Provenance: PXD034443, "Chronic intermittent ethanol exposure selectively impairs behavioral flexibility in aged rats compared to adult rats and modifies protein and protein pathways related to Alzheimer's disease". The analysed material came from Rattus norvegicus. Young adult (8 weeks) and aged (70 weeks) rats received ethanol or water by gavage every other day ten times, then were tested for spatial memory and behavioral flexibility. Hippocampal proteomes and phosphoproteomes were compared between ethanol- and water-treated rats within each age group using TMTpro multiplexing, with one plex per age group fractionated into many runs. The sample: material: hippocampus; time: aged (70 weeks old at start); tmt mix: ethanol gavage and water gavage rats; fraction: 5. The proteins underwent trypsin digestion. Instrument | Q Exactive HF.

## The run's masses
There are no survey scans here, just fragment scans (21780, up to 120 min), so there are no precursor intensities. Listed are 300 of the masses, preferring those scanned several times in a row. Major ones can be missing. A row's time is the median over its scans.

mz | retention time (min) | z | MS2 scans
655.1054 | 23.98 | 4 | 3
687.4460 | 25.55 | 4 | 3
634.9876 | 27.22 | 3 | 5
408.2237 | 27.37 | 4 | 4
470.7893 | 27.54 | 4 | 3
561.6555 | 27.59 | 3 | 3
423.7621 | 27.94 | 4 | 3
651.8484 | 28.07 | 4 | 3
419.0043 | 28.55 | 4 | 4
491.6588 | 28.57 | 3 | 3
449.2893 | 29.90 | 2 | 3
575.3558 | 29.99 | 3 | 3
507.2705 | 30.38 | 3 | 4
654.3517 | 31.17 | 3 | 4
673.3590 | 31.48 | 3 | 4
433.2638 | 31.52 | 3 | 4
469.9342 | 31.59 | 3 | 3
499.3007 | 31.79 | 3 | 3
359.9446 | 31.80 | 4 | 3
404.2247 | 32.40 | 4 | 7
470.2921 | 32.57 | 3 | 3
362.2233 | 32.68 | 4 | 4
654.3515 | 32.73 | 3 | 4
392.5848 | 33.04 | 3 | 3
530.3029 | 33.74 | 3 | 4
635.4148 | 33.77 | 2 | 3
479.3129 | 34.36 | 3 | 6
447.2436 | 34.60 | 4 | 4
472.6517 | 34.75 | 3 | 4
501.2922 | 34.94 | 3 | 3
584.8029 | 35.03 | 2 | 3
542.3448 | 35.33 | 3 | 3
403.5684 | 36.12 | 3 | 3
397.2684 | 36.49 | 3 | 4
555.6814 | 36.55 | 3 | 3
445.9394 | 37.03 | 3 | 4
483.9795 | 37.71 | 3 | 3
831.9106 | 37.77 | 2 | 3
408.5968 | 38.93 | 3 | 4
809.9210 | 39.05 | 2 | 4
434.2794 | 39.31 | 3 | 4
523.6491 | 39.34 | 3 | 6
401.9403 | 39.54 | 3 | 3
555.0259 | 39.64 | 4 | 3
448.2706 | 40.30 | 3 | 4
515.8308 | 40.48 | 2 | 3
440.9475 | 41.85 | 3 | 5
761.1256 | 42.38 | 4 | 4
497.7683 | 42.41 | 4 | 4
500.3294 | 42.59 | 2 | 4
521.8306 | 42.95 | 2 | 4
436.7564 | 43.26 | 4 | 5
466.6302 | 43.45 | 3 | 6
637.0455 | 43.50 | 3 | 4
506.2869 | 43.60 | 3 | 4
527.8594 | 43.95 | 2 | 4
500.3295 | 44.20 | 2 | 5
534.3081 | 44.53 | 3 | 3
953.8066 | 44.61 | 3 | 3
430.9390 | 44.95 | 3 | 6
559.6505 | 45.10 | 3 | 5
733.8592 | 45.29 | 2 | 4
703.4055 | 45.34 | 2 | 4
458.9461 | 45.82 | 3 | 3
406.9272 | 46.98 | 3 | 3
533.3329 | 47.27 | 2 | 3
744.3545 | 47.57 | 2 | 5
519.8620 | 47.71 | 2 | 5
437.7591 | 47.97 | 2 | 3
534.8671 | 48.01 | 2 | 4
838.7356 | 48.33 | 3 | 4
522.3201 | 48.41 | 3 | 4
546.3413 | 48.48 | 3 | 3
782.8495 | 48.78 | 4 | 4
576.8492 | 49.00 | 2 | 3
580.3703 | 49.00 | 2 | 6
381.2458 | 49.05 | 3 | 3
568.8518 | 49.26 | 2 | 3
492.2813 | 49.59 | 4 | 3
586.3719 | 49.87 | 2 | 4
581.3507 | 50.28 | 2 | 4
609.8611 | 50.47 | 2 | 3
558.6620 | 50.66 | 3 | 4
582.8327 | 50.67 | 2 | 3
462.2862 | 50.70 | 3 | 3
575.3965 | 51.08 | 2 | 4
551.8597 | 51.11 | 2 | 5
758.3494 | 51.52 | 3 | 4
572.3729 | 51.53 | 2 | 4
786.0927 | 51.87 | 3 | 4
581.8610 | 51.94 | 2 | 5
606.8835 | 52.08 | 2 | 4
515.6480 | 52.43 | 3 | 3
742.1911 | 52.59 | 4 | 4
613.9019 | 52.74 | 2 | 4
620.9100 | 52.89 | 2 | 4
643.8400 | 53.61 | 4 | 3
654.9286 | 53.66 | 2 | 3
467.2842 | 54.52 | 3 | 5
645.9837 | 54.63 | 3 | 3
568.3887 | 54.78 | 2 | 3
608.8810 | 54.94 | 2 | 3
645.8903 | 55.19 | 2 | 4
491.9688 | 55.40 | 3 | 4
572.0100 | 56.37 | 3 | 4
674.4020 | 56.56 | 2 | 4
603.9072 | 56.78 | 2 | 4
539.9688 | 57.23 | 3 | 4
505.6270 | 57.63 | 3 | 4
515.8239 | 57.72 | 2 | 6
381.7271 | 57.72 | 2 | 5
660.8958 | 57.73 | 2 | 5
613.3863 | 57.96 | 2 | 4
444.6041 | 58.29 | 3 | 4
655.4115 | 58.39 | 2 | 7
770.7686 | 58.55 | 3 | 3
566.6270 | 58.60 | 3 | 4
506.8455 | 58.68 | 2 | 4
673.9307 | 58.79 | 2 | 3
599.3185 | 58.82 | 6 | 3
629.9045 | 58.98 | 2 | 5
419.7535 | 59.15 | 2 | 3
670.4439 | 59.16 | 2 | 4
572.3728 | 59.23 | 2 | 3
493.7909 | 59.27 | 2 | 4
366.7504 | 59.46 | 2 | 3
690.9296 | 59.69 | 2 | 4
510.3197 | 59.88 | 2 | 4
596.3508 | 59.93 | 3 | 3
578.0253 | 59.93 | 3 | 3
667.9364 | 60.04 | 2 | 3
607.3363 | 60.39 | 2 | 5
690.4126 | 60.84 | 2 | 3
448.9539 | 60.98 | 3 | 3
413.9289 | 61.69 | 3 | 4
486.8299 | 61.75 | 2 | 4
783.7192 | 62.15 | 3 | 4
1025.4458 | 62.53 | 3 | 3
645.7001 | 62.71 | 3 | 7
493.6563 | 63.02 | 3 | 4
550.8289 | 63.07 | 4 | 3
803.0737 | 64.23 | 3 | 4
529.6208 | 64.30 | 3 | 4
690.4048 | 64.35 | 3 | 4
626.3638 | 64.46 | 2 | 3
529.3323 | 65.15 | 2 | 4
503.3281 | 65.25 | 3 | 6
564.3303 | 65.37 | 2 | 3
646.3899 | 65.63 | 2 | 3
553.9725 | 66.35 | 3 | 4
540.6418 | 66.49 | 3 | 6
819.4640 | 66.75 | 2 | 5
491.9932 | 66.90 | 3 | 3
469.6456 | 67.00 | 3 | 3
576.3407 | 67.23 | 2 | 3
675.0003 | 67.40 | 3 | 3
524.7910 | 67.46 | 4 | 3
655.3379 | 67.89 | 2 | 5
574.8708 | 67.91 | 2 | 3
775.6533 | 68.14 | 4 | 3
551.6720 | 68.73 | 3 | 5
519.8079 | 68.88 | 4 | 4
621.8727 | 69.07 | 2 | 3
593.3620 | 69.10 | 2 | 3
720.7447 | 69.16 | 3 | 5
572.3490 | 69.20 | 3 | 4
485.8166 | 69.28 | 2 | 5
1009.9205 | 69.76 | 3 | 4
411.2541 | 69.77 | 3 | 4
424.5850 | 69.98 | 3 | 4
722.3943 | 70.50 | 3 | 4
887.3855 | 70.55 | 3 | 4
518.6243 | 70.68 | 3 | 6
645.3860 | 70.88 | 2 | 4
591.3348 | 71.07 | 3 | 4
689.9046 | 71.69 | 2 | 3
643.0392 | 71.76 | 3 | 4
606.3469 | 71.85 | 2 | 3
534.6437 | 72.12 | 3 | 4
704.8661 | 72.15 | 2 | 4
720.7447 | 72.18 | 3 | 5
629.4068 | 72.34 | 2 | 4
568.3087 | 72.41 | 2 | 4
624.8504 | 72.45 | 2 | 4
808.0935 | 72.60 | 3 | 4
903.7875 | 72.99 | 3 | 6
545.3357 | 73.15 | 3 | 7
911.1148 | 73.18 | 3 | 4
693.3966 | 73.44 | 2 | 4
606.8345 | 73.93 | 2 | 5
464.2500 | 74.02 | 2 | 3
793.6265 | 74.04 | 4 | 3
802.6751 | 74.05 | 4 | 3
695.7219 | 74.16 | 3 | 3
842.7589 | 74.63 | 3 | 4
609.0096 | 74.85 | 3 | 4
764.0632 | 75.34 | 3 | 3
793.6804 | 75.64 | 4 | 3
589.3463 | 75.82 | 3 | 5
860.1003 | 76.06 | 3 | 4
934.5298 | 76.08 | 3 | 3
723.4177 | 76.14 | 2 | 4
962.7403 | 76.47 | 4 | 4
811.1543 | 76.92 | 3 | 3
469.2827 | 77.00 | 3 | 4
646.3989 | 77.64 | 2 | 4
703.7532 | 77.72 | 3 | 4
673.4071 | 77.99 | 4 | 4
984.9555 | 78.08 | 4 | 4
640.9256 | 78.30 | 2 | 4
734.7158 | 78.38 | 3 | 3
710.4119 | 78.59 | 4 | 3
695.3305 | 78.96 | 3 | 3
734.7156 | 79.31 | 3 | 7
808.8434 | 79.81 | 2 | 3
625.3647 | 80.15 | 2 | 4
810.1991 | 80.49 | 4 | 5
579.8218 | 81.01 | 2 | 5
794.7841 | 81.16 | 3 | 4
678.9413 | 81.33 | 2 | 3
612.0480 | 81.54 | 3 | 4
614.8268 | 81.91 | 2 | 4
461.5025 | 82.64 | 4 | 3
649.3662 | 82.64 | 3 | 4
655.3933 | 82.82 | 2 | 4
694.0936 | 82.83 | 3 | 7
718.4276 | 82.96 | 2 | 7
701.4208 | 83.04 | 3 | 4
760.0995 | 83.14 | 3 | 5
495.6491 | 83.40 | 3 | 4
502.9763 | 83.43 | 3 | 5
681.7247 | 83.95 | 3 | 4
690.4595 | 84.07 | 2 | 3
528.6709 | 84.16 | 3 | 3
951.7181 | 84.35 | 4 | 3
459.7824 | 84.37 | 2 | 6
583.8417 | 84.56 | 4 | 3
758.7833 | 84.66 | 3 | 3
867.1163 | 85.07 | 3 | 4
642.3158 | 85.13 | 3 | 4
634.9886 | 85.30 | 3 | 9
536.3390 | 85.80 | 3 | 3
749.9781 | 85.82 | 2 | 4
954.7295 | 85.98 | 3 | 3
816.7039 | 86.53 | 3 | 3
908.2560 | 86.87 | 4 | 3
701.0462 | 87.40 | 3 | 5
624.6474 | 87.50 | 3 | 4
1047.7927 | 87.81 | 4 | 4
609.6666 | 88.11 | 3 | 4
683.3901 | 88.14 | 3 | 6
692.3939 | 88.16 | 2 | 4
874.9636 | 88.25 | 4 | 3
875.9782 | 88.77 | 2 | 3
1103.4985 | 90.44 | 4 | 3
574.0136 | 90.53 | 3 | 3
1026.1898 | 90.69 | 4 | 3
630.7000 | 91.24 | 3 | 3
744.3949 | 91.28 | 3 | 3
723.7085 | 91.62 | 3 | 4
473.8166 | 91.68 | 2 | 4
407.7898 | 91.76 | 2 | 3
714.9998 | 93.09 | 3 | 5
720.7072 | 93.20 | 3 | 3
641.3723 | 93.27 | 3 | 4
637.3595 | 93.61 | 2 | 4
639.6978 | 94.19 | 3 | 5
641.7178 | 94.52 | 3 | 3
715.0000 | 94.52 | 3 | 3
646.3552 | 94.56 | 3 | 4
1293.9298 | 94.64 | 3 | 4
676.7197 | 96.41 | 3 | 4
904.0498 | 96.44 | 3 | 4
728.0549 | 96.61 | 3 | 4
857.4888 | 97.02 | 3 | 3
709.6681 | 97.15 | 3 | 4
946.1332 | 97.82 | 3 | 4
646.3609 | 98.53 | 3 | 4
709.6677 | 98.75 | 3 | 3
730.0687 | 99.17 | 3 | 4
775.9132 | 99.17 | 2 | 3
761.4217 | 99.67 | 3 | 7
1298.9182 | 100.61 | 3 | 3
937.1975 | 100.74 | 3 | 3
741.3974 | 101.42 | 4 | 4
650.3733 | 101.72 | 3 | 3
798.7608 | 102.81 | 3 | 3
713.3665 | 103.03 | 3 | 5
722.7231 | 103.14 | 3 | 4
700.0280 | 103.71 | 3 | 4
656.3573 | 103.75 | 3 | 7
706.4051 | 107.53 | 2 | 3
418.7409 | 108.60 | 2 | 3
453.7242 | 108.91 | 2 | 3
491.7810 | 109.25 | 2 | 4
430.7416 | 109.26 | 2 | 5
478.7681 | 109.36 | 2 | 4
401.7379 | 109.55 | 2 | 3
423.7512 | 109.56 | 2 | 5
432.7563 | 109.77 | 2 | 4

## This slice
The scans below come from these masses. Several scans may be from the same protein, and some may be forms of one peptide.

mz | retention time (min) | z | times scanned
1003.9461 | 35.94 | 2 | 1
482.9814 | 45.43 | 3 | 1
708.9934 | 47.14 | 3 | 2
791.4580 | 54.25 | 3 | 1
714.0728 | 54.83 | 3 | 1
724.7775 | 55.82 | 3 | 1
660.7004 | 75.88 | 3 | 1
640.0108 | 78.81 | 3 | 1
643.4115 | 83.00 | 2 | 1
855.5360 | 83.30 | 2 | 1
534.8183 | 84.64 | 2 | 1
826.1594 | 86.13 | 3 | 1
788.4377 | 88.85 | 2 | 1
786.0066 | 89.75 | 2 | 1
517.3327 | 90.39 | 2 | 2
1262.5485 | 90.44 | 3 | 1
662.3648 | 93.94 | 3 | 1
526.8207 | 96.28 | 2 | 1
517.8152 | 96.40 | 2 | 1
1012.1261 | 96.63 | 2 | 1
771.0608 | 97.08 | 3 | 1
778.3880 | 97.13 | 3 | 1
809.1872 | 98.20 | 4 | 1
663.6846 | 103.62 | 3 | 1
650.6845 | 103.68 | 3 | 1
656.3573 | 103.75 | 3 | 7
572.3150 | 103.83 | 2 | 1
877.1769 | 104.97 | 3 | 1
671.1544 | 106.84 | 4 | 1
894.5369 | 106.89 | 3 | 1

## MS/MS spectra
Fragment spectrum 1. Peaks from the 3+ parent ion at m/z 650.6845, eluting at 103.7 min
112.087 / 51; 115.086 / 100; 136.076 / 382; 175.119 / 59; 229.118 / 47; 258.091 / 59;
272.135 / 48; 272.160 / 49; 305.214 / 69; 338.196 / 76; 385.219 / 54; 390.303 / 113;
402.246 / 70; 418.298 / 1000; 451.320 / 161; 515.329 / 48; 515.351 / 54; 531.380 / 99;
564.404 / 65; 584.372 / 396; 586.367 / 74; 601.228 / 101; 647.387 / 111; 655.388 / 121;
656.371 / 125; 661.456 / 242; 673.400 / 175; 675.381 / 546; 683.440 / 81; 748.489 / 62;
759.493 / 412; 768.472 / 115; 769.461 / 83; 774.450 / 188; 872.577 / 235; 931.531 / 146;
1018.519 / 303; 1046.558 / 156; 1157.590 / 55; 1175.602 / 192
Peptide matches: unassigned

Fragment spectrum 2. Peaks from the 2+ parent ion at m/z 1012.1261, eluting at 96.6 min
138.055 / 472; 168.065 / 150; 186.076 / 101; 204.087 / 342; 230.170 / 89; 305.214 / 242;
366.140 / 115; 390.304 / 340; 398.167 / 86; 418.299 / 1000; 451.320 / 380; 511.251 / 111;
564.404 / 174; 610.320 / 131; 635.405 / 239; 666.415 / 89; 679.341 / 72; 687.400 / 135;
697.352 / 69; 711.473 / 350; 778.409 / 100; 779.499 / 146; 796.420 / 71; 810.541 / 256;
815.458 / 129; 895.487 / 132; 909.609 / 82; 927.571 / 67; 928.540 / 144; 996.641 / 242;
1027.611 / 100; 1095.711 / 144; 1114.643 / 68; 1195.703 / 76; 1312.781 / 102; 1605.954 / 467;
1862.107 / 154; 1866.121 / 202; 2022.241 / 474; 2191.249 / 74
Peptide matches:
1. (tmtpro)-IPGDQIVSVVFIK(tmtpro) | 0.99
Fragment assignments: 305.214 cleaved tag; 390.304 a1; 398.167 int PGDQ; 418.299 b1; 451.320 y1; 511.251 int PGDQI; 564.404 y2; 610.320 int PGDQIV; 687.400 b4; 711.473 y3; 810.541 y4; 815.458 b5; 909.609 y5; 928.540 b6; 996.641 y6; 1027.611 b7; 1095.711 y7; 1114.643 b8; 1195.703 b9-H2O; 1312.781 b10; 1605.954 y12

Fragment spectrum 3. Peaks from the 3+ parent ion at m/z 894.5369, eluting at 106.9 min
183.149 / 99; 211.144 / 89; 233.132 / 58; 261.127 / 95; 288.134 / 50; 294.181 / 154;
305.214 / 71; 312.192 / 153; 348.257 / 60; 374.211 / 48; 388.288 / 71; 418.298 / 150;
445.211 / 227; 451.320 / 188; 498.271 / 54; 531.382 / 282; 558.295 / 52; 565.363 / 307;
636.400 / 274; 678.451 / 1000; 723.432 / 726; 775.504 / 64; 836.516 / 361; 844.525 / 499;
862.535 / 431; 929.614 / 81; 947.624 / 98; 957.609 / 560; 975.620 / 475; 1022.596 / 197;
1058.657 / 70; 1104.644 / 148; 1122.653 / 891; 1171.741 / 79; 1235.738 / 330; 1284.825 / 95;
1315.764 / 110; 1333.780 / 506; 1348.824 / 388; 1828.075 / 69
Peptide matches:
1. (tmtpro)-IIFPSIM(ox)LLPLTWLSANK(tmtpro) | 0.99
Fragment assignments: 183.149 int LP-CO; 211.144 int LP; 233.132 int IM(ox)-CO; 261.127 int IM(ox); 288.134 int TW; 294.181 int PLT-H2O; 305.214 cleaved tag; 312.192 int PLT; 374.211 int IM(ox)L; 418.298 b1; 445.211 int PSIM(ox); 451.320 y1; 498.271 int PLTW; 531.382 b2; 558.295 int PSIM(ox)L; 565.363 y2; 636.400 y3; 678.451 b3; 723.432 y4; 775.504 b4; 836.516 y5; 844.525 b5-H2O; 862.535 b5; 947.624 a6; 957.609 b6-H2O; 975.620 b6; 1022.596 y6; 1058.657 b7-CH4SO; 1104.644 b7-H2O; 1122.653 b7; 1171.741 b8-CH4SO; 1235.738 b8; 1284.825 b9-CH4SO; 1315.764 y9-H2O; 1333.780 y9; 1348.824 b9; 1828.075 b13-H2O

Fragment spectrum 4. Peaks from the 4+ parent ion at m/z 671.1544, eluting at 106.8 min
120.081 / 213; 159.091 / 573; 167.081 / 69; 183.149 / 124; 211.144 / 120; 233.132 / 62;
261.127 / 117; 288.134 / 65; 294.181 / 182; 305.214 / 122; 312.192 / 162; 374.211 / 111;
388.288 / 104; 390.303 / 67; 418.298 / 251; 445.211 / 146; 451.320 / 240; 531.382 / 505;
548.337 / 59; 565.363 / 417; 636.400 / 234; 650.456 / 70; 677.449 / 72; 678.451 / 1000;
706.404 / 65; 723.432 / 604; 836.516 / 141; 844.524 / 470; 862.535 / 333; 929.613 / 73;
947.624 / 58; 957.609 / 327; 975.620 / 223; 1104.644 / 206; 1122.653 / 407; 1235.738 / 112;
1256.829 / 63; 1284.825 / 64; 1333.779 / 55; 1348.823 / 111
Same neutral mass as scan 3, in a different charge state and at about the same time. The peaks in common include that scan's b8, b9, y1, y2, y3, y4, y5 and y9.
Peptide matches:
1. (tmtpro)-IIFPSIM(ox)LLPLTWLSANK(tmtpro) | 0.99
Fragment assignments: 120.081 F immonium; 159.091 W immonium; 183.149 int LP-CO; 211.144 int LP; 233.132 int IM(ox)-CO; 261.127 int IM(ox); 288.134 int TW; 294.181 int PLT-H2O; 305.214 cleaved tag; 312.192 int PLT; 374.211 int IM(ox)L; 390.303 a1; 418.298 b1; 445.211 int PSIM(ox); 451.320 y1; 531.382 b2; 548.337 y2-NH3; 565.363 y2; 636.400 y3; 650.456 a3; 678.451 b3; 706.404 y4-NH3; 723.432 y4; 836.516 y5; 844.524 b5-H2O; 862.535 b5; 947.624 a6; 957.609 b6-H2O; 975.620 b6; 1104.644 b7-H2O; 1122.653 b7; 1235.738 b8; 1284.825 b9-CH4SO; 1333.779 y9; 1348.823 b9

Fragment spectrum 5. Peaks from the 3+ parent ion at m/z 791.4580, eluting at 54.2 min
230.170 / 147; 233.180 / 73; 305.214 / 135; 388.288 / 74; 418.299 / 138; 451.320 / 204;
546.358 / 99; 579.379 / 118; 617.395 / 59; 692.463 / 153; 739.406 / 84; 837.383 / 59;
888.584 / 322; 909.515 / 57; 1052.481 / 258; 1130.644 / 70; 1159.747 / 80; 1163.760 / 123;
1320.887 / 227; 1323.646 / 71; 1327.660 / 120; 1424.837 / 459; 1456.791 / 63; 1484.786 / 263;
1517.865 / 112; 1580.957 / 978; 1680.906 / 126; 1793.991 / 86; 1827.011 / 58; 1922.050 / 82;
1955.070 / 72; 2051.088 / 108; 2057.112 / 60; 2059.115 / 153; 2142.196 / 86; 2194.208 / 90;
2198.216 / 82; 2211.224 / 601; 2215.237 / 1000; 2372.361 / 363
Peptide matches:
1. (tmtpro)-LQAC(cam)C(cam)DK(tmtpro)PVLQK(tmtpro) | 0.99
Fragment assignments: 305.214 cleaved tag; 418.299 b1; 451.320 y1; 546.358 b2; 579.379 y2; 617.395 b3; 692.463 y3; 888.584 y5; 1052.481 b6; 1320.887 y6; 1456.791 a7; 1484.786 b7; 1680.906 b9; 1793.991 b10; 1827.011 y10; 1922.050 b11; 1955.070 y11; 2372.361 parent

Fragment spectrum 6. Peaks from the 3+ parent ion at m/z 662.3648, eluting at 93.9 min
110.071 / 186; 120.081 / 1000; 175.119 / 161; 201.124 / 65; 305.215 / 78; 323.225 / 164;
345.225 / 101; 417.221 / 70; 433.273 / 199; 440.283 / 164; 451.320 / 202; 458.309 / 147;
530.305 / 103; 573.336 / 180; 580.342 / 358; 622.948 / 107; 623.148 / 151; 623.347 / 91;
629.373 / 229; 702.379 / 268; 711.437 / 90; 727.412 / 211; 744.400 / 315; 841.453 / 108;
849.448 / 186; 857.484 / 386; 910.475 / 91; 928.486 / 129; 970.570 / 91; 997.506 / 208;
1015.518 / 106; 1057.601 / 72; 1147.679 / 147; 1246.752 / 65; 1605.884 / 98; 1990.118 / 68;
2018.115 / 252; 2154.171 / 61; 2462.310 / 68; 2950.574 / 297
Peptide matches:
1. (tmtpro)-QFFNSSIIDVLNQR | 0.99
Fragment assignments: 120.081 F immonium; 175.119 y1; 201.124 int SI; 305.215 cleaved tag; 417.221 y3; 433.273 b1; 530.305 y4; 580.342 b2; 629.373 y5; 727.412 b3; 744.400 y6; 841.453 b4; 857.484 y7; 910.475 b5-H2O; 928.486 b5; 970.570 y8; 997.506 b6-H2O; 1015.518 b6; 1057.601 y9

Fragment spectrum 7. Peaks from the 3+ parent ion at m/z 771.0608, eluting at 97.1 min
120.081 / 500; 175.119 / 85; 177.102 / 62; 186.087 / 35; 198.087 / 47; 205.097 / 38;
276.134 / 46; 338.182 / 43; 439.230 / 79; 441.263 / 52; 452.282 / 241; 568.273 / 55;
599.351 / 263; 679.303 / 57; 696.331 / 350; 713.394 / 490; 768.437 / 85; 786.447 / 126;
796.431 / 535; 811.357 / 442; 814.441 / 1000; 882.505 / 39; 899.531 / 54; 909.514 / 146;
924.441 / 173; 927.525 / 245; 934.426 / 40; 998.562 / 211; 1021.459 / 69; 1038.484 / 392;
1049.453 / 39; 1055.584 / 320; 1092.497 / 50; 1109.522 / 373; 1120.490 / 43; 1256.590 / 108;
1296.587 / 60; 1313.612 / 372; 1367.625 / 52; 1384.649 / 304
Peptide matches:
1. (tmtpro)-FFNTLAGFANIDQETYR | 0.99
Fragment assignments: 120.081 F immonium; 175.119 y1; 177.102 int GF-CO; 186.087 int AN; 205.097 int GF; 276.134 int AGF; 338.182 y2; 439.230 y3; 452.282 b1; 568.273 y4; 599.351 b2; 679.303 y5-NH3; 696.331 y5; 713.394 b3; 786.447 a4; 796.431 b4-H2O; 811.357 y6; 814.441 b4; 899.531 a5; 909.514 b5-H2O; 924.441 y7; 927.525 b5; 998.562 b6; 1021.459 y8-NH3; 1038.484 y8; 1055.584 b7; 1092.497 y9-NH3; 1109.522 y9; 1256.590 y10; 1296.587 y11-NH3; 1313.612 y11; 1367.625 y12-NH3; 1384.649 y12

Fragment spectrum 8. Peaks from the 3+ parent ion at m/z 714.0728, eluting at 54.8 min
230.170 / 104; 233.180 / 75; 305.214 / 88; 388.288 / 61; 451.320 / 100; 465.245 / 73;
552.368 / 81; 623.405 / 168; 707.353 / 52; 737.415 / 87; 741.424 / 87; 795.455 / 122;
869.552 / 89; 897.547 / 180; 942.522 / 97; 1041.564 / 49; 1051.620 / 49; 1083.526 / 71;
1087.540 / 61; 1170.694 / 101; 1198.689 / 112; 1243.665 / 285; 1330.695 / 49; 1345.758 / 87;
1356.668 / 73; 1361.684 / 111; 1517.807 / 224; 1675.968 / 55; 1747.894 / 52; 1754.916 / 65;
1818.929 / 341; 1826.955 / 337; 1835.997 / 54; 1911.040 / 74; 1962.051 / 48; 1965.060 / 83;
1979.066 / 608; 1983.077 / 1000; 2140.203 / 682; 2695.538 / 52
Peptide matches:
1. (tmtpro)-C(cam)K(tmtpro)PGFFGDATK(tmtpro) | 0.99
Fragment assignments: 305.214 cleaved tag; 451.320 y1; 465.245 b1; 552.368 y2; 623.405 y3; 795.455 y5; 869.552 a2; 897.547 b2; 942.522 y6; 1051.620 b4; 1170.694 a5; 1198.689 b5; 1243.665 y9; 1345.758 b6; 1517.807 b8; 1675.968 y10; 2140.203 parent

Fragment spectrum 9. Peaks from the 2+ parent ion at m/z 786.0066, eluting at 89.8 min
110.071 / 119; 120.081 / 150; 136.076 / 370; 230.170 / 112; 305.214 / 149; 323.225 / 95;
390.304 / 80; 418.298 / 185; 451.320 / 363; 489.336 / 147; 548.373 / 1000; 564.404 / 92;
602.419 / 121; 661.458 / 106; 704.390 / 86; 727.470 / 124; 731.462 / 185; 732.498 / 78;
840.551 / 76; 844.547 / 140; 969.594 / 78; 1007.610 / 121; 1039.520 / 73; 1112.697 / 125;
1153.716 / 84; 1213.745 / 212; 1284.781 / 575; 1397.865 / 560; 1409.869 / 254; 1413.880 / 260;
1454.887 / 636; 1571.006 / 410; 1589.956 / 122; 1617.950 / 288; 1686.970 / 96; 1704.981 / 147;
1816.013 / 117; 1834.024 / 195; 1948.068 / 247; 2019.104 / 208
Peptide matches:
1. (tmtpro)-IAIEIYLK(tmtpro) | 0.99
Fragment assignments: 136.076 Y immonium; 305.214 cleaved tag; 390.304 a1; 418.298 b1; 451.320 y1; 489.336 b2; 564.404 y2; 602.419 b3; 727.470 y3; 731.462 b4; 840.551 y4; 844.547 b5; 969.594 y5; 1007.610 b6; 1153.716 y7; 1571.006 parent

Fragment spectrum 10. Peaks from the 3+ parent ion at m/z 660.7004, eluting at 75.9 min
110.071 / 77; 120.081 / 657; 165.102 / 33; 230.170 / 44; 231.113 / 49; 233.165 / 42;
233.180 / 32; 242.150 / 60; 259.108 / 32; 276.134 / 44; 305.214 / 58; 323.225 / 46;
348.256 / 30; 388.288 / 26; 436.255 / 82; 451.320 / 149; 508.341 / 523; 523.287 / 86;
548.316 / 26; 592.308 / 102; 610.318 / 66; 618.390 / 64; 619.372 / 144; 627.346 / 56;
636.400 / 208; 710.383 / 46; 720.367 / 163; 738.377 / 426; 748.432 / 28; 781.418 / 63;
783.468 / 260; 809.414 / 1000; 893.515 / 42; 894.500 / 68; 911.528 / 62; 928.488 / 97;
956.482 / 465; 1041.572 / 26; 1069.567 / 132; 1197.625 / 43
Peptide matches:
1. (tmtpro)-MSSQAFLQFQGK(tmtpro) | 0.99
Fragment assignments: 120.081 F immonium; 242.150 int LQ; 276.134 int QF; 305.214 cleaved tag; 436.255 b1; 451.320 y1; 508.341 y2; 523.287 b2; 592.308 b3-H2O; 610.318 b3; 618.390 y3-H2O; 619.372 y3-NH3; 636.400 y3; 710.383 a4; 720.367 b4-H2O; 738.377 b4; 781.418 a5; 783.468 y4; 809.414 b5; 894.500 y5-NH3; 911.528 y5; 928.488 a6; 956.482 b6; 1041.572 a7; 1069.567 b7; 1197.625 b8

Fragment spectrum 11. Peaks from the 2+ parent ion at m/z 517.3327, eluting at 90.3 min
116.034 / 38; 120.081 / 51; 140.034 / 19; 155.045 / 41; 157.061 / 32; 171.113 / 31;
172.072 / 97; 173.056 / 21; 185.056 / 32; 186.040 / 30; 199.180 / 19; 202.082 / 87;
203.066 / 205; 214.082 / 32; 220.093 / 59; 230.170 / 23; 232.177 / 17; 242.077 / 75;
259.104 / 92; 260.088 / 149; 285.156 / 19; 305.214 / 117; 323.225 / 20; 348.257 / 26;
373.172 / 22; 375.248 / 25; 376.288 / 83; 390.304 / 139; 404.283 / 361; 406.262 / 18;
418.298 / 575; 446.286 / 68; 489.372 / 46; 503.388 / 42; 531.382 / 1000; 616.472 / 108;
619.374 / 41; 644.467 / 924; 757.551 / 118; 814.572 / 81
Peptide matches:
1. (tmtpro)-ILIIGNS | 0.30
2. (tmtpro)-LLIIGNS | 0.30
3. (tmtpro)-LLLIGNS | 0.30
Fragment assignments (first sequence): 171.113 int IG; 172.072 int GN; 202.082 y2-H2O; 203.066 y2-NH3; 220.093 y2; 259.104 y3-H2O; 260.088 y3-NH3; 285.156 int IGN; 305.214 cleaved tag; 373.172 y4-NH3; 390.304 a1; 418.298 b1; 503.388 a2; 531.382 b2; 616.472 a3; 644.467 b3; 757.551 b4; 814.572 b5

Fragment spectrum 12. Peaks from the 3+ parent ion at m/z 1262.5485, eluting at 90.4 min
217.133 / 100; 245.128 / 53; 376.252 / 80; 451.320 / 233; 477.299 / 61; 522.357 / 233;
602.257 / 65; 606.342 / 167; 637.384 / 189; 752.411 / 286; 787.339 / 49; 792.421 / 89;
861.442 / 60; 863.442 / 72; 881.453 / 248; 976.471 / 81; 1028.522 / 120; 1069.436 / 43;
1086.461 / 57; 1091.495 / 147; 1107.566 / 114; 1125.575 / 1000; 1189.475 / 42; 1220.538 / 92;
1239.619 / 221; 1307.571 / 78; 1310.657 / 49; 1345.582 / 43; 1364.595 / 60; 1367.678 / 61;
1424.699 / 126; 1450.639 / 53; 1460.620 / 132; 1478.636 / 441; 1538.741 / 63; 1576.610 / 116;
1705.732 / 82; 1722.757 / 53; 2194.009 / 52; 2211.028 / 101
Peptide matches: none found

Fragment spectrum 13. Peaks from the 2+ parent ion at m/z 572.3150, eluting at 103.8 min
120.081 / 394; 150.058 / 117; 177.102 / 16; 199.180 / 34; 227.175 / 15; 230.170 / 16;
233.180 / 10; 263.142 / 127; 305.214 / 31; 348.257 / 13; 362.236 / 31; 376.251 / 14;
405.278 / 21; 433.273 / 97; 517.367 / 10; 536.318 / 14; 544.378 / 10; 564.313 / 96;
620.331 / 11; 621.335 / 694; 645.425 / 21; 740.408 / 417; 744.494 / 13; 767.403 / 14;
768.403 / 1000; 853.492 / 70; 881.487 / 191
Peptide matches:
1. (tmtpro)-GAMGFILM | 0.50
2. (tmtpro)-GAMGFLLM | 0.50
Fragment assignments (first sequence): 120.081 F immonium; 150.058 y1; 199.180 int IL-CO; 227.175 int IL; 263.142 y2; 305.214 cleaved tag; 362.236 b1; 405.278 a2; 433.273 b2; 536.318 a3; 564.313 b3; 621.335 b4; 740.408 a5; 768.403 b5; 853.492 a6; 881.487 b6

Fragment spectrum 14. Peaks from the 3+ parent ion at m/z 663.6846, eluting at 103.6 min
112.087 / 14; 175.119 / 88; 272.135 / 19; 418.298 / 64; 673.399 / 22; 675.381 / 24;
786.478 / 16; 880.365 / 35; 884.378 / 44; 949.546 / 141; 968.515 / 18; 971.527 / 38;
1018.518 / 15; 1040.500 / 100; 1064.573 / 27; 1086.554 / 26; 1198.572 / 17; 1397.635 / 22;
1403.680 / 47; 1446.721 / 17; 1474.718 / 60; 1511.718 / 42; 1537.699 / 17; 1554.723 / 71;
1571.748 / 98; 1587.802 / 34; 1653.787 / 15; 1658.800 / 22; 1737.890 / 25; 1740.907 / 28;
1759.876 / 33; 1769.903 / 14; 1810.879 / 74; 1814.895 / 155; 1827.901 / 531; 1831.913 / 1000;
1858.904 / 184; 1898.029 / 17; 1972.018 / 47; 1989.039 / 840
Peptide matches:
1. (tmtpro)-LPC(cam)VEDYLSAILNR, carrying a sodium ion in place of a proton (+21.982 Da) at an undetermined site | 0.90
Fragment assignments: 112.087 R-NH3 immonium; 175.119 y1; 272.135 y2-NH3; 418.298 b1; 673.399 y6; 675.381 b3; 786.478 y7; 949.546 y8; 1040.500 b6; 1064.573 y9; 1198.572 y10-NH3; 1403.680 b9; 1446.721 a10; 1474.718 b10; 1554.723 y13-NH3; 1571.748 y13; 1587.802 b11; 1989.039 parent

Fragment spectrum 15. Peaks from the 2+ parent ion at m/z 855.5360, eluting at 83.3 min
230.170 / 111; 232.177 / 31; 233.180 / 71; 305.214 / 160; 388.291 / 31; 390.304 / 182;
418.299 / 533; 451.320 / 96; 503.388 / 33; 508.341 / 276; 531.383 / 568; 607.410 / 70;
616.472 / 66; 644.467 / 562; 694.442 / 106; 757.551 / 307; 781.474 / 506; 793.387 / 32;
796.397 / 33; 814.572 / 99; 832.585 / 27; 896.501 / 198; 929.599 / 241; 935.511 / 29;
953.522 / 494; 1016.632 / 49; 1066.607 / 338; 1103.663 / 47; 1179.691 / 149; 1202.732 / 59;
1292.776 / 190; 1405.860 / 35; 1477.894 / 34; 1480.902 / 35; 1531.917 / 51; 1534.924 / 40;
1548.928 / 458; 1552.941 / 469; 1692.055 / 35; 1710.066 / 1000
Peptide matches:
1. (tmtpro)-ILIIGN(deam)SSVGK(tmtpro) | 0.35
2. (tmtpro)-LLIIGN(deam)SSVGK(tmtpro) | 0.30
3. (tmtpro)-LLLIGN(deam)SSVGK(tmtpro) | 0.30
Fragment assignments (first sequence): 305.214 cleaved tag; 390.304 a1; 418.299 b1; 451.320 y1; 503.388 a2; 508.341 y2; 531.383 b2; 607.410 y3; 616.472 a3; 644.467 b3; 694.442 y4; 757.551 b4; 781.474 y5; 814.572 b5; 896.501 y6; 929.599 b6; 935.511 y7-H2O; 953.522 y7; 1016.632 b7; 1066.607 y8; 1103.663 b8; 1179.691 y9; 1202.732 b9; 1292.776 y10; 1710.066 parent

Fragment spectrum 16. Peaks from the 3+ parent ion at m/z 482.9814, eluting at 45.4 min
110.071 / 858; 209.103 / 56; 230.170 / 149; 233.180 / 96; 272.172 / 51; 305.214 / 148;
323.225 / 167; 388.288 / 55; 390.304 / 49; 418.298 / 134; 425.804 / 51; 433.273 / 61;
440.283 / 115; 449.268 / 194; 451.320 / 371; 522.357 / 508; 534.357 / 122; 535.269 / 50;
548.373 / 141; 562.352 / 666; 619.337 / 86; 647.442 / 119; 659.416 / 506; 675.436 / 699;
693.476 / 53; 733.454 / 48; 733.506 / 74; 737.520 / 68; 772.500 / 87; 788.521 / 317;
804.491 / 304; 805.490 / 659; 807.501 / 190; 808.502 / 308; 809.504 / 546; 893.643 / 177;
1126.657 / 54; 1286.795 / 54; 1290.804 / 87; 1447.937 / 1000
Peptide matches:
1. (tmtpro)-GSLIIHAK(tmtpro) | 0.99
Fragment assignments: 110.071 H immonium; 209.103 int HA; 305.214 cleaved tag; 449.268 b2; 451.320 y1; 522.357 y2; 534.357 a3; 562.352 b3; 647.442 a4; 659.416 y3; 675.436 b4; 772.500 y4; 788.521 b5

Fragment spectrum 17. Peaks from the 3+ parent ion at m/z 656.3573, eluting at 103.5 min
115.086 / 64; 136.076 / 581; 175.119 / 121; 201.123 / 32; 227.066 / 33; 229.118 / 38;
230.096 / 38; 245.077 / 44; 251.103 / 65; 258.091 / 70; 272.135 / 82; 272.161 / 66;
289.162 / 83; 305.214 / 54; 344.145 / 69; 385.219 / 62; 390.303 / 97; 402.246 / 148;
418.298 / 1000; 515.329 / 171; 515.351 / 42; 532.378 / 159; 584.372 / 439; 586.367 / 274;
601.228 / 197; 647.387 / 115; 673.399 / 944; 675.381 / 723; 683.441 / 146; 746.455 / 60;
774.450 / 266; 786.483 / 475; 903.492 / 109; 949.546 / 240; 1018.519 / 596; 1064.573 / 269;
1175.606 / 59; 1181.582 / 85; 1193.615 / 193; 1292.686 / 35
Relative to scan 14, this peptide measures about 21.98 Da lighter. The peaks in common include that scan's b1, b3, y1, y6, y7, y8 and y9. Moved by the same mass: scan 14's b6 to 1018.519.
Peptide matches:
1. (tmtpro)-LPC(cam)VEDYLSAILNR | 0.99
Fragment assignments: 136.076 Y immonium; 175.119 y1; 201.123 int LS; 227.066 int ED-H2O; 229.118 int VE; 230.096 int PC(cam)-CO; 245.077 int ED; 258.091 int PC(cam); 272.135 y2-NH3; 272.161 int LSA; 289.162 y2; 305.214 cleaved tag; 344.145 int VED; 385.219 y3-NH3; 390.303 a1; 402.246 y3; 418.298 b1; 515.329 y4; 515.351 b2; 586.367 y5; 601.228 int PC(cam)VED; 647.387 a3; 673.399 y6; 675.381 b3; 746.455 a4; 774.450 b4; 786.483 y7; 903.492 b5; 949.546 y8; 1018.519 b6; 1064.573 y9; 1175.606 y10-H2O; 1181.582 b7; 1193.615 y10; 1292.686 y11

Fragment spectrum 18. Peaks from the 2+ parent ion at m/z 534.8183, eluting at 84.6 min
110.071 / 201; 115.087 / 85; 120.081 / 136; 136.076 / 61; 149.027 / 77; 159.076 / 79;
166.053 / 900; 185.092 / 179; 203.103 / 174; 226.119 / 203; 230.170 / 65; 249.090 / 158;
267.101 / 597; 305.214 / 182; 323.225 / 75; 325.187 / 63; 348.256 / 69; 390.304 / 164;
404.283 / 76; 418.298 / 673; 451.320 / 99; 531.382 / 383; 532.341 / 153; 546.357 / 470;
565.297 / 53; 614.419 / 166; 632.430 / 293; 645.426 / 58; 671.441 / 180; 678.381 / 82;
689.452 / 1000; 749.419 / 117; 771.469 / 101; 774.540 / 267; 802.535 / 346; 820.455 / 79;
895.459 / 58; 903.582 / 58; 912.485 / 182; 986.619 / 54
Peptide matches:
1. (tmtpro)-LITGLTM(ox) | 0.90
2. (tmtpro)-LLTGLTM(ox) | 0.10
Fragment assignments (first sequence): 159.076 int TG; 166.053 y1; 203.103 y2-CH4SO; 249.090 y2-H2O; 267.101 y2; 305.214 cleaved tag; 390.304 a1; 418.298 b1; 531.382 b2; 614.419 b3-H2O; 632.430 b3; 671.441 b4-H2O; 689.452 b4; 774.540 a5; 802.535 b5; 903.582 b6

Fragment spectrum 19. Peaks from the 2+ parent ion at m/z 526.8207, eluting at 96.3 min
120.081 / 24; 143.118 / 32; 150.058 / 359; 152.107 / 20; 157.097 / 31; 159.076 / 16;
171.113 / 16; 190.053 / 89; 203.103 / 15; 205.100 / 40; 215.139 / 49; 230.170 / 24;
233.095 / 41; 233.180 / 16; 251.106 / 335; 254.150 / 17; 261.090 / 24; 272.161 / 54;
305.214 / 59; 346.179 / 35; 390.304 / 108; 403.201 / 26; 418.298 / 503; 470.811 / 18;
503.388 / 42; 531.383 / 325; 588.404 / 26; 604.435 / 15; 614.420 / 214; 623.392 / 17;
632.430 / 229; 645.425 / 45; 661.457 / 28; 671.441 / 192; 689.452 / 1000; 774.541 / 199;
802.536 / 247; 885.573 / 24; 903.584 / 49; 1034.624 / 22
Compared with scan 18, this peptide measures about 16.00 Da lighter. Recurring here: that scan's b1, b2, b3, b4, b5 and b6. Shifted by that mass: that scan's y1 to 150.058, y2 to 251.106.
Peptide matches:
1. (tmtpro)-LITGLTM | 0.90
2. (tmtpro)-LLTGLTM | 0.10
Fragment assignments (first sequence): 143.118 int GL-CO; 150.058 y1; 159.076 int TG; 171.113 int GL; 215.139 int IT; 233.095 y2-H2O; 251.106 y2; 254.150 int ITG-H2O; 272.161 int ITG; 305.214 cleaved tag; 346.179 y3-H2O; 390.304 a1; 403.201 y4-H2O; 418.298 b1; 503.388 a2; 531.383 b2; 604.435 a3; 614.420 b3-H2O; 632.430 b3; 661.457 a4; 671.441 b4-H2O; 689.452 b4; 774.541 a5; 802.536 b5; 885.573 b6-H2O; 903.584 b6

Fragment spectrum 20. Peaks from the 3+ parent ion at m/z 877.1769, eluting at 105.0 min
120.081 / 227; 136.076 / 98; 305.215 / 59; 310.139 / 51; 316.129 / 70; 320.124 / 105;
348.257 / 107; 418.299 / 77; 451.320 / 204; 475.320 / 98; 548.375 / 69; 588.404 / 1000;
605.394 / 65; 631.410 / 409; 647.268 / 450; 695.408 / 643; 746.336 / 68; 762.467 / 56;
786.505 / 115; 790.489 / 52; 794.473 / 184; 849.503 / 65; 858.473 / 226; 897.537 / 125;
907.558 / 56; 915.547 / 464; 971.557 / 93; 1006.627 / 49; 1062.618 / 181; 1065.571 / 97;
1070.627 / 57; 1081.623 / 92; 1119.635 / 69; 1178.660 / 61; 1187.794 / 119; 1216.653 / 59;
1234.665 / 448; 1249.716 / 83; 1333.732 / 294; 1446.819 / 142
Peptide matches:
1. (tmtpro)-GIIPTEFGDVLIVIYPM(ox)K(tmtpro) | 0.99
Fragment assignments: 120.081 F immonium; 136.076 Y immonium; 305.215 cleaved tag; 320.124 int FGD; 451.320 y1; 475.320 b2; 588.404 b3; 631.410 y3-CH4SO; 647.268 int PTEFGD; 695.408 y3; 786.505 b5; 794.473 y4-CH4SO; 858.473 y4; 897.537 b6-H2O; 907.558 y5-CH4SO; 915.547 b6; 971.557 y5; 1006.627 y6-CH4SO; 1062.618 b7; 1070.627 y6; 1119.635 b8; 1216.653 b9-H2O; 1234.665 b9; 1333.732 b10; 1446.819 b11

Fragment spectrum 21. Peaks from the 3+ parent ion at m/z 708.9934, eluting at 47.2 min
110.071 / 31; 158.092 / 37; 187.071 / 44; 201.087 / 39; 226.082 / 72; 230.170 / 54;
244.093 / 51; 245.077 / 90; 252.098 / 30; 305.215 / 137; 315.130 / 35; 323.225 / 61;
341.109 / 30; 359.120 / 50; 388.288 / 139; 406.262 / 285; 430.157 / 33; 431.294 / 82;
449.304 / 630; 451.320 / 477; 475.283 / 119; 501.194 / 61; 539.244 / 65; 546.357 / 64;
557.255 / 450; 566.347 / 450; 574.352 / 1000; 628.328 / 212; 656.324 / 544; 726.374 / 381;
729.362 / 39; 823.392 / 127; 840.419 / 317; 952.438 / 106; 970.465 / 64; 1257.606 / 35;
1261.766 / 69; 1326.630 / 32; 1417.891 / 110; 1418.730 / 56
Peptide matches:
1. (tmtpro)-TC(triox)VADENAENC(cam)DK(tmtpro) | 0.90
Fragment assignments: 187.071 int AD; 201.087 int AE; 226.082 int EN-H2O; 244.093 int EN; 245.077 int DE; 305.215 cleaved tag; 315.130 int ENA; 341.109 int DEN-H2O; 359.120 int DEN; 406.262 b1; 430.157 int ADEN; 451.320 y1; 539.244 b2-H2O; 557.255 b2; 566.347 y2; 628.328 a3; 656.324 b3; 726.374 y3; 823.392 y4-NH3; 840.419 y4; 952.438 y5-NH3

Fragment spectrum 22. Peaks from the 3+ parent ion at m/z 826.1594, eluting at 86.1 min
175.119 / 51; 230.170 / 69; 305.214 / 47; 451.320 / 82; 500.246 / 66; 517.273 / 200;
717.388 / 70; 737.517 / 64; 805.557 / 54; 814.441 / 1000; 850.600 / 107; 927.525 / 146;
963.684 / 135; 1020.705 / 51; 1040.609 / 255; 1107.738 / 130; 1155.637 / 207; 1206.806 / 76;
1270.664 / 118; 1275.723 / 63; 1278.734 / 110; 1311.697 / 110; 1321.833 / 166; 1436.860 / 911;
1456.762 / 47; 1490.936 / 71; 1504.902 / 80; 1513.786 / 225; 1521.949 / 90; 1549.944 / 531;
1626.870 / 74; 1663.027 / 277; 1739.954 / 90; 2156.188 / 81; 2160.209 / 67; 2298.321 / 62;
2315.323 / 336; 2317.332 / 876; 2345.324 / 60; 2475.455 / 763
Peptide matches:
1. (tmtpro)-K(tmtpro)LIGSVDDLLPSLPASSR | 0.99
Fragment assignments: 175.119 y1; 305.214 cleaved tag; 500.246 y5-NH3; 517.273 y5; 717.388 y7; 737.517 b1; 814.441 y8; 850.600 b2; 927.525 y9; 963.684 b3; 1020.705 b4; 1040.609 y10; 1107.738 b5; 1155.637 y11; 1206.806 b6; 1270.664 y12; 1321.833 b7; 1436.860 b8; 1456.762 y14; 1513.786 y15; 1521.949 a9; 1549.944 b9; 1626.870 y16; 1663.027 b10; 1739.954 y17

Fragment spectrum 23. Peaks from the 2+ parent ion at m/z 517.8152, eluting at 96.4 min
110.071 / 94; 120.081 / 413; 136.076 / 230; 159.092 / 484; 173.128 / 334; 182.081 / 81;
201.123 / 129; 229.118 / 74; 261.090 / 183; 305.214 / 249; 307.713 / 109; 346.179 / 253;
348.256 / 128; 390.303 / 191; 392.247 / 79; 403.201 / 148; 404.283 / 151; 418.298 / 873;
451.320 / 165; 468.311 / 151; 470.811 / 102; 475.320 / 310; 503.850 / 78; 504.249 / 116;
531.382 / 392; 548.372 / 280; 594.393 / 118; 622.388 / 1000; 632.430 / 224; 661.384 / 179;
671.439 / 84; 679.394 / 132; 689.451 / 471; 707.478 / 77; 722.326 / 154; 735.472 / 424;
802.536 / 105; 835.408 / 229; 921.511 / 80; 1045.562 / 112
Compared with scan 19, this peptide measures about 18.01 Da lighter. Recurring here: that scan's b1, b2, b3, b4 and b5.
Peptide matches:
1. (tmtpro)-LITGLT(-h2o)M | 0.75
2. (tmtpro)-LLTGLT(-h2o)M | 0.10
Fragment assignments (first sequence): 305.214 cleaved tag; 346.179 y3; 390.303 a1; 403.201 y4; 418.298 b1; 504.249 y5; 531.382 b2; 632.430 b3; 671.439 b4-H2O; 689.451 b4; 802.536 b5

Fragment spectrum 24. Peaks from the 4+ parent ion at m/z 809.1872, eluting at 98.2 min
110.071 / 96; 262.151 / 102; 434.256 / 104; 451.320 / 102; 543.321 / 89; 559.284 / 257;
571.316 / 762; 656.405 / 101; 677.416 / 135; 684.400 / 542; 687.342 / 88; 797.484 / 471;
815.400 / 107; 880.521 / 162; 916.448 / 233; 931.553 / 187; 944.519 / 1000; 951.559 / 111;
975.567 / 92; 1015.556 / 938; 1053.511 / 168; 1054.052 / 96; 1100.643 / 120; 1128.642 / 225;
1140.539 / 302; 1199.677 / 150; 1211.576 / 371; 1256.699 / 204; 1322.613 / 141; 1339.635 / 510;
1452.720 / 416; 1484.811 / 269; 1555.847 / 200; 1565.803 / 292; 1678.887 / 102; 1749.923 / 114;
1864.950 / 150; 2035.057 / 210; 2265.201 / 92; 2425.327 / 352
Peptide matches:
1. (tmtpro)-EHLLM(ox)ALAGIDALLIQASHTQQPAESR | 0.99
Fragment assignments: 110.071 H immonium; 262.151 y2; 434.256 b1; 543.321 a2; 559.284 y5; 571.316 b2; 656.405 a3; 684.400 b3; 687.342 y6; 797.484 b4; 815.400 y7; 880.521 b5-CH4SO; 916.448 y8; 944.519 b5; 951.559 b6-CH4SO; 1015.556 b6; 1053.511 y9; 1100.643 a7; 1128.642 b7; 1140.539 y10; 1199.677 b8; 1211.576 y11; 1256.699 b9; 1322.613 y12-NH3; 1339.635 y12; 1452.720 y13; 1484.811 b11; 1555.847 b12; 1565.803 y14; 1678.887 y15; 1749.923 y16; 1864.950 y17; 2035.057 y19

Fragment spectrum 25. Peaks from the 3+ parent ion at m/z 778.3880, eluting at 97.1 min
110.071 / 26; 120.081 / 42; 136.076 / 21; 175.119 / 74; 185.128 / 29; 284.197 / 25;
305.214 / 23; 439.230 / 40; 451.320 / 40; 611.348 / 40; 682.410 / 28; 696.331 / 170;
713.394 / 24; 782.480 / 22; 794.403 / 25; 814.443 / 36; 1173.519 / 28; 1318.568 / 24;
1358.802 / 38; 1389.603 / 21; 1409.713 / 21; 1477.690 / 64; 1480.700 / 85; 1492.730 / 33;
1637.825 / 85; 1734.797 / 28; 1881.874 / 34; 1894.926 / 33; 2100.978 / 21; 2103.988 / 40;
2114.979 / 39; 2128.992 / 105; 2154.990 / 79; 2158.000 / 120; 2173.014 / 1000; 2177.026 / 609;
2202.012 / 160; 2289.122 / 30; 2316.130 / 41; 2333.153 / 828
Peptide matches:
1. (tmtpro)-FFNTLAGFANIDQETYR plus a sodium ion in place of a proton (+21.982 Da), site not determined | 0.40
Fragment assignments: 120.081 F immonium; 136.076 Y immonium; 175.119 y1; 305.214 cleaved tag; 439.230 y3; 696.331 y5; 713.394 b3; 814.443 b4; 1318.568 y11-NH3; 1389.603 y12-NH3; 1637.825 b12; 1734.797 y15; 1881.874 y16; 1894.926 b14; 2333.153 parent

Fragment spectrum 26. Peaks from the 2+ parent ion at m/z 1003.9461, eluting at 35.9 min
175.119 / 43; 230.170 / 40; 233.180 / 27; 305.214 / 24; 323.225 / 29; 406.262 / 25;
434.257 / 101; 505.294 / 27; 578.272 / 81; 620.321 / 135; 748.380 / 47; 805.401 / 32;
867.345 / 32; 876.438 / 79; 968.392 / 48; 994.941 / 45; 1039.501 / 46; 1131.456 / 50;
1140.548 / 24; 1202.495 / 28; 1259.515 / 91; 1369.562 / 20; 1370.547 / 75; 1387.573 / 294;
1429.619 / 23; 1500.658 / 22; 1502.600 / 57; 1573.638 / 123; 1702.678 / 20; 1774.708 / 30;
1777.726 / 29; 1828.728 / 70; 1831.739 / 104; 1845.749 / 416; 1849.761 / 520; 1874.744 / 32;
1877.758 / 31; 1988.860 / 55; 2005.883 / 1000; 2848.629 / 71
Peptide matches:
1. (tmtpro)-EADQGAYTC(cam)EAMNSR | 0.99
Fragment assignments: 175.119 y1; 305.214 cleaved tag; 406.262 a1; 434.257 b1; 505.294 b2; 578.272 y5; 620.321 b3; 748.380 b4; 805.401 b5; 867.345 y7; 876.438 b6; 968.392 y8; 994.941 parent-H2O(2+); 1039.501 b7; 1131.456 y9; 1140.548 b8; 1202.495 y10; 1259.515 y11; 1369.562 y12-H2O; 1370.547 y12-NH3; 1387.573 y12; 1429.619 b10; 1500.658 b11; 1502.600 y13; 1573.638 y14

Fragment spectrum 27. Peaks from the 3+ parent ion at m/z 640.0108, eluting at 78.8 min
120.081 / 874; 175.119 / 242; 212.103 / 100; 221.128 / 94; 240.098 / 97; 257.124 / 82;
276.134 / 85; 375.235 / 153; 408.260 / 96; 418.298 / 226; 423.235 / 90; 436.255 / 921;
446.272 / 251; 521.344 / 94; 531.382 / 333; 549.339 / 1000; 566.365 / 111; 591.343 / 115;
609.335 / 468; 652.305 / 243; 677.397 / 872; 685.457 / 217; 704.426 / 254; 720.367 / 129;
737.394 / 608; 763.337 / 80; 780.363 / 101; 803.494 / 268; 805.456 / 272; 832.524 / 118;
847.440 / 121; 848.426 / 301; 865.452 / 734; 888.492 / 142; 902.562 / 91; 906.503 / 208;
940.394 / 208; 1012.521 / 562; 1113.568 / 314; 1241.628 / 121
Peptide matches:
1. (tmtpro)-MIQQTFQQYASLR | 0.99
Fragment assignments: 120.081 F immonium; 175.119 y1; 257.124 int QQ; 276.134 int FQ; 375.235 y3; 408.260 a1; 436.255 b1; 446.272 y4; 521.344 a2; 549.339 b2; 609.335 y5; 677.397 b3; 720.367 y6-NH3; 737.394 y6; 805.456 b4; 847.440 y7-H2O; 848.426 y7-NH3; 865.452 y7; 888.492 b5-H2O; 906.503 b5; 1012.521 y8; 1113.568 y9; 1241.628 y10

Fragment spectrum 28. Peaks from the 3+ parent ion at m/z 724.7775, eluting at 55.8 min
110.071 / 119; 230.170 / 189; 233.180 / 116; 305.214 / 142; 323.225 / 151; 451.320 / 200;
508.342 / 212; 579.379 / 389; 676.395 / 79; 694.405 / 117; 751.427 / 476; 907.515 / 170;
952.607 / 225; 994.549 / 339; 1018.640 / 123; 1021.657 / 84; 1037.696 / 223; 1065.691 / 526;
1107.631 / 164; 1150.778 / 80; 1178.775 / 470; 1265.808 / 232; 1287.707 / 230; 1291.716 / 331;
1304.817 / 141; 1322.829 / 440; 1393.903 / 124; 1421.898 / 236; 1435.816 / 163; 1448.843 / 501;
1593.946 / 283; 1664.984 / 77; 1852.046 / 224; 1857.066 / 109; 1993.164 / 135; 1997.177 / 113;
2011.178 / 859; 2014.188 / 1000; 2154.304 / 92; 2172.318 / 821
Peptide matches:
1. (tmtpro)-K(tmtpro)NTLLSGVGDAGK(tmtpro) | 0.99
Fragment assignments: 305.214 cleaved tag; 451.320 y1; 508.342 y2; 579.379 y3; 676.395 y4-H2O; 694.405 y4; 751.427 y5; 907.515 y7; 952.607 b3; 994.549 y8; 1037.696 a4; 1065.691 b4; 1107.631 y9; 1150.778 a5; 1178.775 b5; 1265.808 b6; 1304.817 b7-H2O; 1322.829 b7; 1393.903 a8; 1421.898 b8; 1435.816 y12; 1593.946 b10; 1664.984 b11; 2172.318 parent

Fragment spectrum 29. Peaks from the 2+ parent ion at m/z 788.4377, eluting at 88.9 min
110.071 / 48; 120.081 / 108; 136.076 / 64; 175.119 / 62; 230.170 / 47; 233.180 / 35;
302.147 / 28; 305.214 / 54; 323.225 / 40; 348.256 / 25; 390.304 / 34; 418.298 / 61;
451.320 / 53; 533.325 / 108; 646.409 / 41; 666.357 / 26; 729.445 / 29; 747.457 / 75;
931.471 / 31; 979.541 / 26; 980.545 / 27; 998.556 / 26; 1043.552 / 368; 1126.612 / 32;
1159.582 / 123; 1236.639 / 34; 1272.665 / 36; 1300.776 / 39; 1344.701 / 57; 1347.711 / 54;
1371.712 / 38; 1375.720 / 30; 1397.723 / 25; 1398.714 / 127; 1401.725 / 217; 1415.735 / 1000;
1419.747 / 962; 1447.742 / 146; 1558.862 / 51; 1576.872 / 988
Peptide matches:
1. (tmtpro)-LDLTYSFLGSR | 0.99
Fragment assignments: 120.081 F immonium; 136.076 Y immonium; 175.119 y1; 302.147 y3-NH3; 305.214 cleaved tag; 390.304 a1; 418.298 b1; 533.325 b2; 646.409 b3; 666.357 y6; 729.445 b4-H2O; 747.457 b4; 979.541 b6-H2O; 980.545 b6-H2O M+1; 1043.552 y9; 1126.612 b7-H2O

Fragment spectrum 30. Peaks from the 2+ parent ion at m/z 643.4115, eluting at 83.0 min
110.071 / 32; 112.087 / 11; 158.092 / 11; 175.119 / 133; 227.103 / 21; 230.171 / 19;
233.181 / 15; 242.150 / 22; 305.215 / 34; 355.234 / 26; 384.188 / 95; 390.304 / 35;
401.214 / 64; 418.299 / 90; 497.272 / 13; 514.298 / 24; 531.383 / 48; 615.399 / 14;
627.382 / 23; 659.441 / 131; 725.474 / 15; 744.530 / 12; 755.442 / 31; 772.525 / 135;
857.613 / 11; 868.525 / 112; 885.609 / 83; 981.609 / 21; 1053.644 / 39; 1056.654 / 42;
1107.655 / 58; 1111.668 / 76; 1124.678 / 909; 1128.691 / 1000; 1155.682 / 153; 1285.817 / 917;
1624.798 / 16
Peptide matches:
1. (tmtpro)-ILQLLPER | 0.99
Fragment assignments: 112.087 R-NH3 immonium; 158.092 y1-NH3; 175.119 y1; 305.215 cleaved tag; 355.234 int LQL; 384.188 y3-NH3; 390.304 a1; 401.214 y3; 418.299 b1; 497.272 y4-NH3; 514.298 y4; 531.383 b2; 627.382 y5; 659.441 b3; 744.530 a4; 755.442 y6; 772.525 b4; 857.613 a5; 868.525 y7; 885.609 b5; 1285.817 parent

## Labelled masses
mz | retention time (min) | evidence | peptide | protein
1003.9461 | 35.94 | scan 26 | (tmtpro)-EADQGAYTC(cam)EAMNSR | Hspg2
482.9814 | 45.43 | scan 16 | (tmtpro)-GSLIIHAK(tmtpro) | Ptk2b
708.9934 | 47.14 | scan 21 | (tmtpro)-TC(triox)VADENAENC(cam)DK(tmtpro) | Alb
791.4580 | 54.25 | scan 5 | (tmtpro)-LQAC(cam)C(cam)DK(tmtpro)PVLQK(tmtpro) | Alb
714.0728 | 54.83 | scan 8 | (tmtpro)-C(cam)K(tmtpro)PGFFGDATK(tmtpro) | Hspg2
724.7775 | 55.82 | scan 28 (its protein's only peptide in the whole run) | (tmtpro)-K(tmtpro)NTLLSGVGDAGK(tmtpro) | Map7d2 (rests on one peptide)
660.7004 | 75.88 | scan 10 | (tmtpro)-MSSQAFLQFQGK(tmtpro) | Ralgapa1
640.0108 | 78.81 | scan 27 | (tmtpro)-MIQQTFQQYASLR | Ptk2b
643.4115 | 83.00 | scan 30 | (tmtpro)-ILQLLPER | Ralgapa1
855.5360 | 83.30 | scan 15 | (tmtpro)-ILIIGN(deam)SSVGK(tmtpro) (I or L uncertain) | Rab3a (or a close relative)
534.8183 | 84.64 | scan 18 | (tmtpro)-LITGLTM(ox) | Mt-nd4 (or a close relative)
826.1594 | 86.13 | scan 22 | (tmtpro)-K(tmtpro)LIGSVDDLLPSLPASSR | Ptk2b
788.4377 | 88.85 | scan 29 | (tmtpro)-LDLTYSFLGSR | Hspg2
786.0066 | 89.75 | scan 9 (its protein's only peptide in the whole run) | (tmtpro)-IAIEIYLK(tmtpro) | Naa15 (rests on one peptide)
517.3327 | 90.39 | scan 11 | (tmtpro)-ILIIGNS (I or L uncertain) | Rab3a (or a close relative)
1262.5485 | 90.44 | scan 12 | unassigned | -
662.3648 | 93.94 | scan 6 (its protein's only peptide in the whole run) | (tmtpro)-QFFNSSIIDVLNQR | Dync2h1 (rests on one peptide)
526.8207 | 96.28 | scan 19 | (tmtpro)-LITGLTM | Mt-nd4 (or a close relative)
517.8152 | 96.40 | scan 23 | (tmtpro)-LITGLT(-h2o)M (I or L uncertain) | Mt-nd4 (or a close relative)
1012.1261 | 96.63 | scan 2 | (tmtpro)-IPGDQIVSVVFIK(tmtpro) | Hspg2
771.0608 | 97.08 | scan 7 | (tmtpro)-FFNTLAGFANIDQETYR | Ptk2b
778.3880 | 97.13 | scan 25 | (tmtpro)-FFNTLAGFANIDQETYR + a sodium ion in place of a proton (+21.982 Da) (site open) (only a guess) | Ptk2b, if the peptide is right
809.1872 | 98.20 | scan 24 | (tmtpro)-EHLLM(ox)ALAGIDALLIQASHTQQPAESR | Hspg2
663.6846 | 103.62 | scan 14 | (tmtpro)-LPC(cam)VEDYLSAILNR and a sodium ion in place of a proton (+21.982 Da), position not fixed by the fragments | Alb
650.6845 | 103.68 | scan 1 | unassigned | -
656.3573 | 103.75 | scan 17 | (tmtpro)-LPC(cam)VEDYLSAILNR | Alb
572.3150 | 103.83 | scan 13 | (tmtpro)-GAMGFILM (I or L uncertain) | Rab3a (or a close relative)
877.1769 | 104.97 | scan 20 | (tmtpro)-GIIPTEFGDVLIVIYPM(ox)K(tmtpro) | Ralgapa1
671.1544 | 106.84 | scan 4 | (tmtpro)-IIFPSIM(ox)LLPLTWLSANK(tmtpro) | Mt-nd4
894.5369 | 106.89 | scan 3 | (tmtpro)-IIFPSIM(ox)LLPLTWLSANK(tmtpro) | Mt-nd4

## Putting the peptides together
- Scans 2, 8, 24, 26 and 29: 5 peptides of Heparan sulfate proteoglycan 2 (Hspg2, F1LTJ5). These scans cover residues 126-138, 487-501, 811-821, 1091-1117 and 4105-4115 of its 4408 residues.
- Scans 3, 4, 18, 19 and 23: 2 peptides of NADH-ubiquinone oxidoreductase chain 4 (Mt-nd4, P05508). These scans cover residues 4-21 and 453-459 of its 459 residues. 1 of the peptides could also come from a close relative.
- Scans 5, 14, 17 and 21: 3 peptides of Albumin (Alb, P02770). These scans cover residues 76-88, 299-310 and 470-483 of its 608 residues.
- Scans 7, 16, 22 and 27: 4 peptides of Protein-tyrosine kinase 2-beta (Ptk2b, P70600). These scans cover residues 230-242, 250-266, 360-367 and 919-936 of its 1009 residues. Scan 25 may belong here too.
- Scans 10, 20 and 30: 3 peptides of Ral GTPase-activating protein subunit alpha-1 (Ralgapa1, O55007). These scans cover residues 91-98, 595-606 and 1919-1936 of its 2035 residues.
- Scans 11, 13 and 15: 3 peptides of Ras-related protein Rab-3A (Rab3a, P63012). These scans cover residues 25-35 and 94-101 of its 220 residues. Each could also come from a close relative.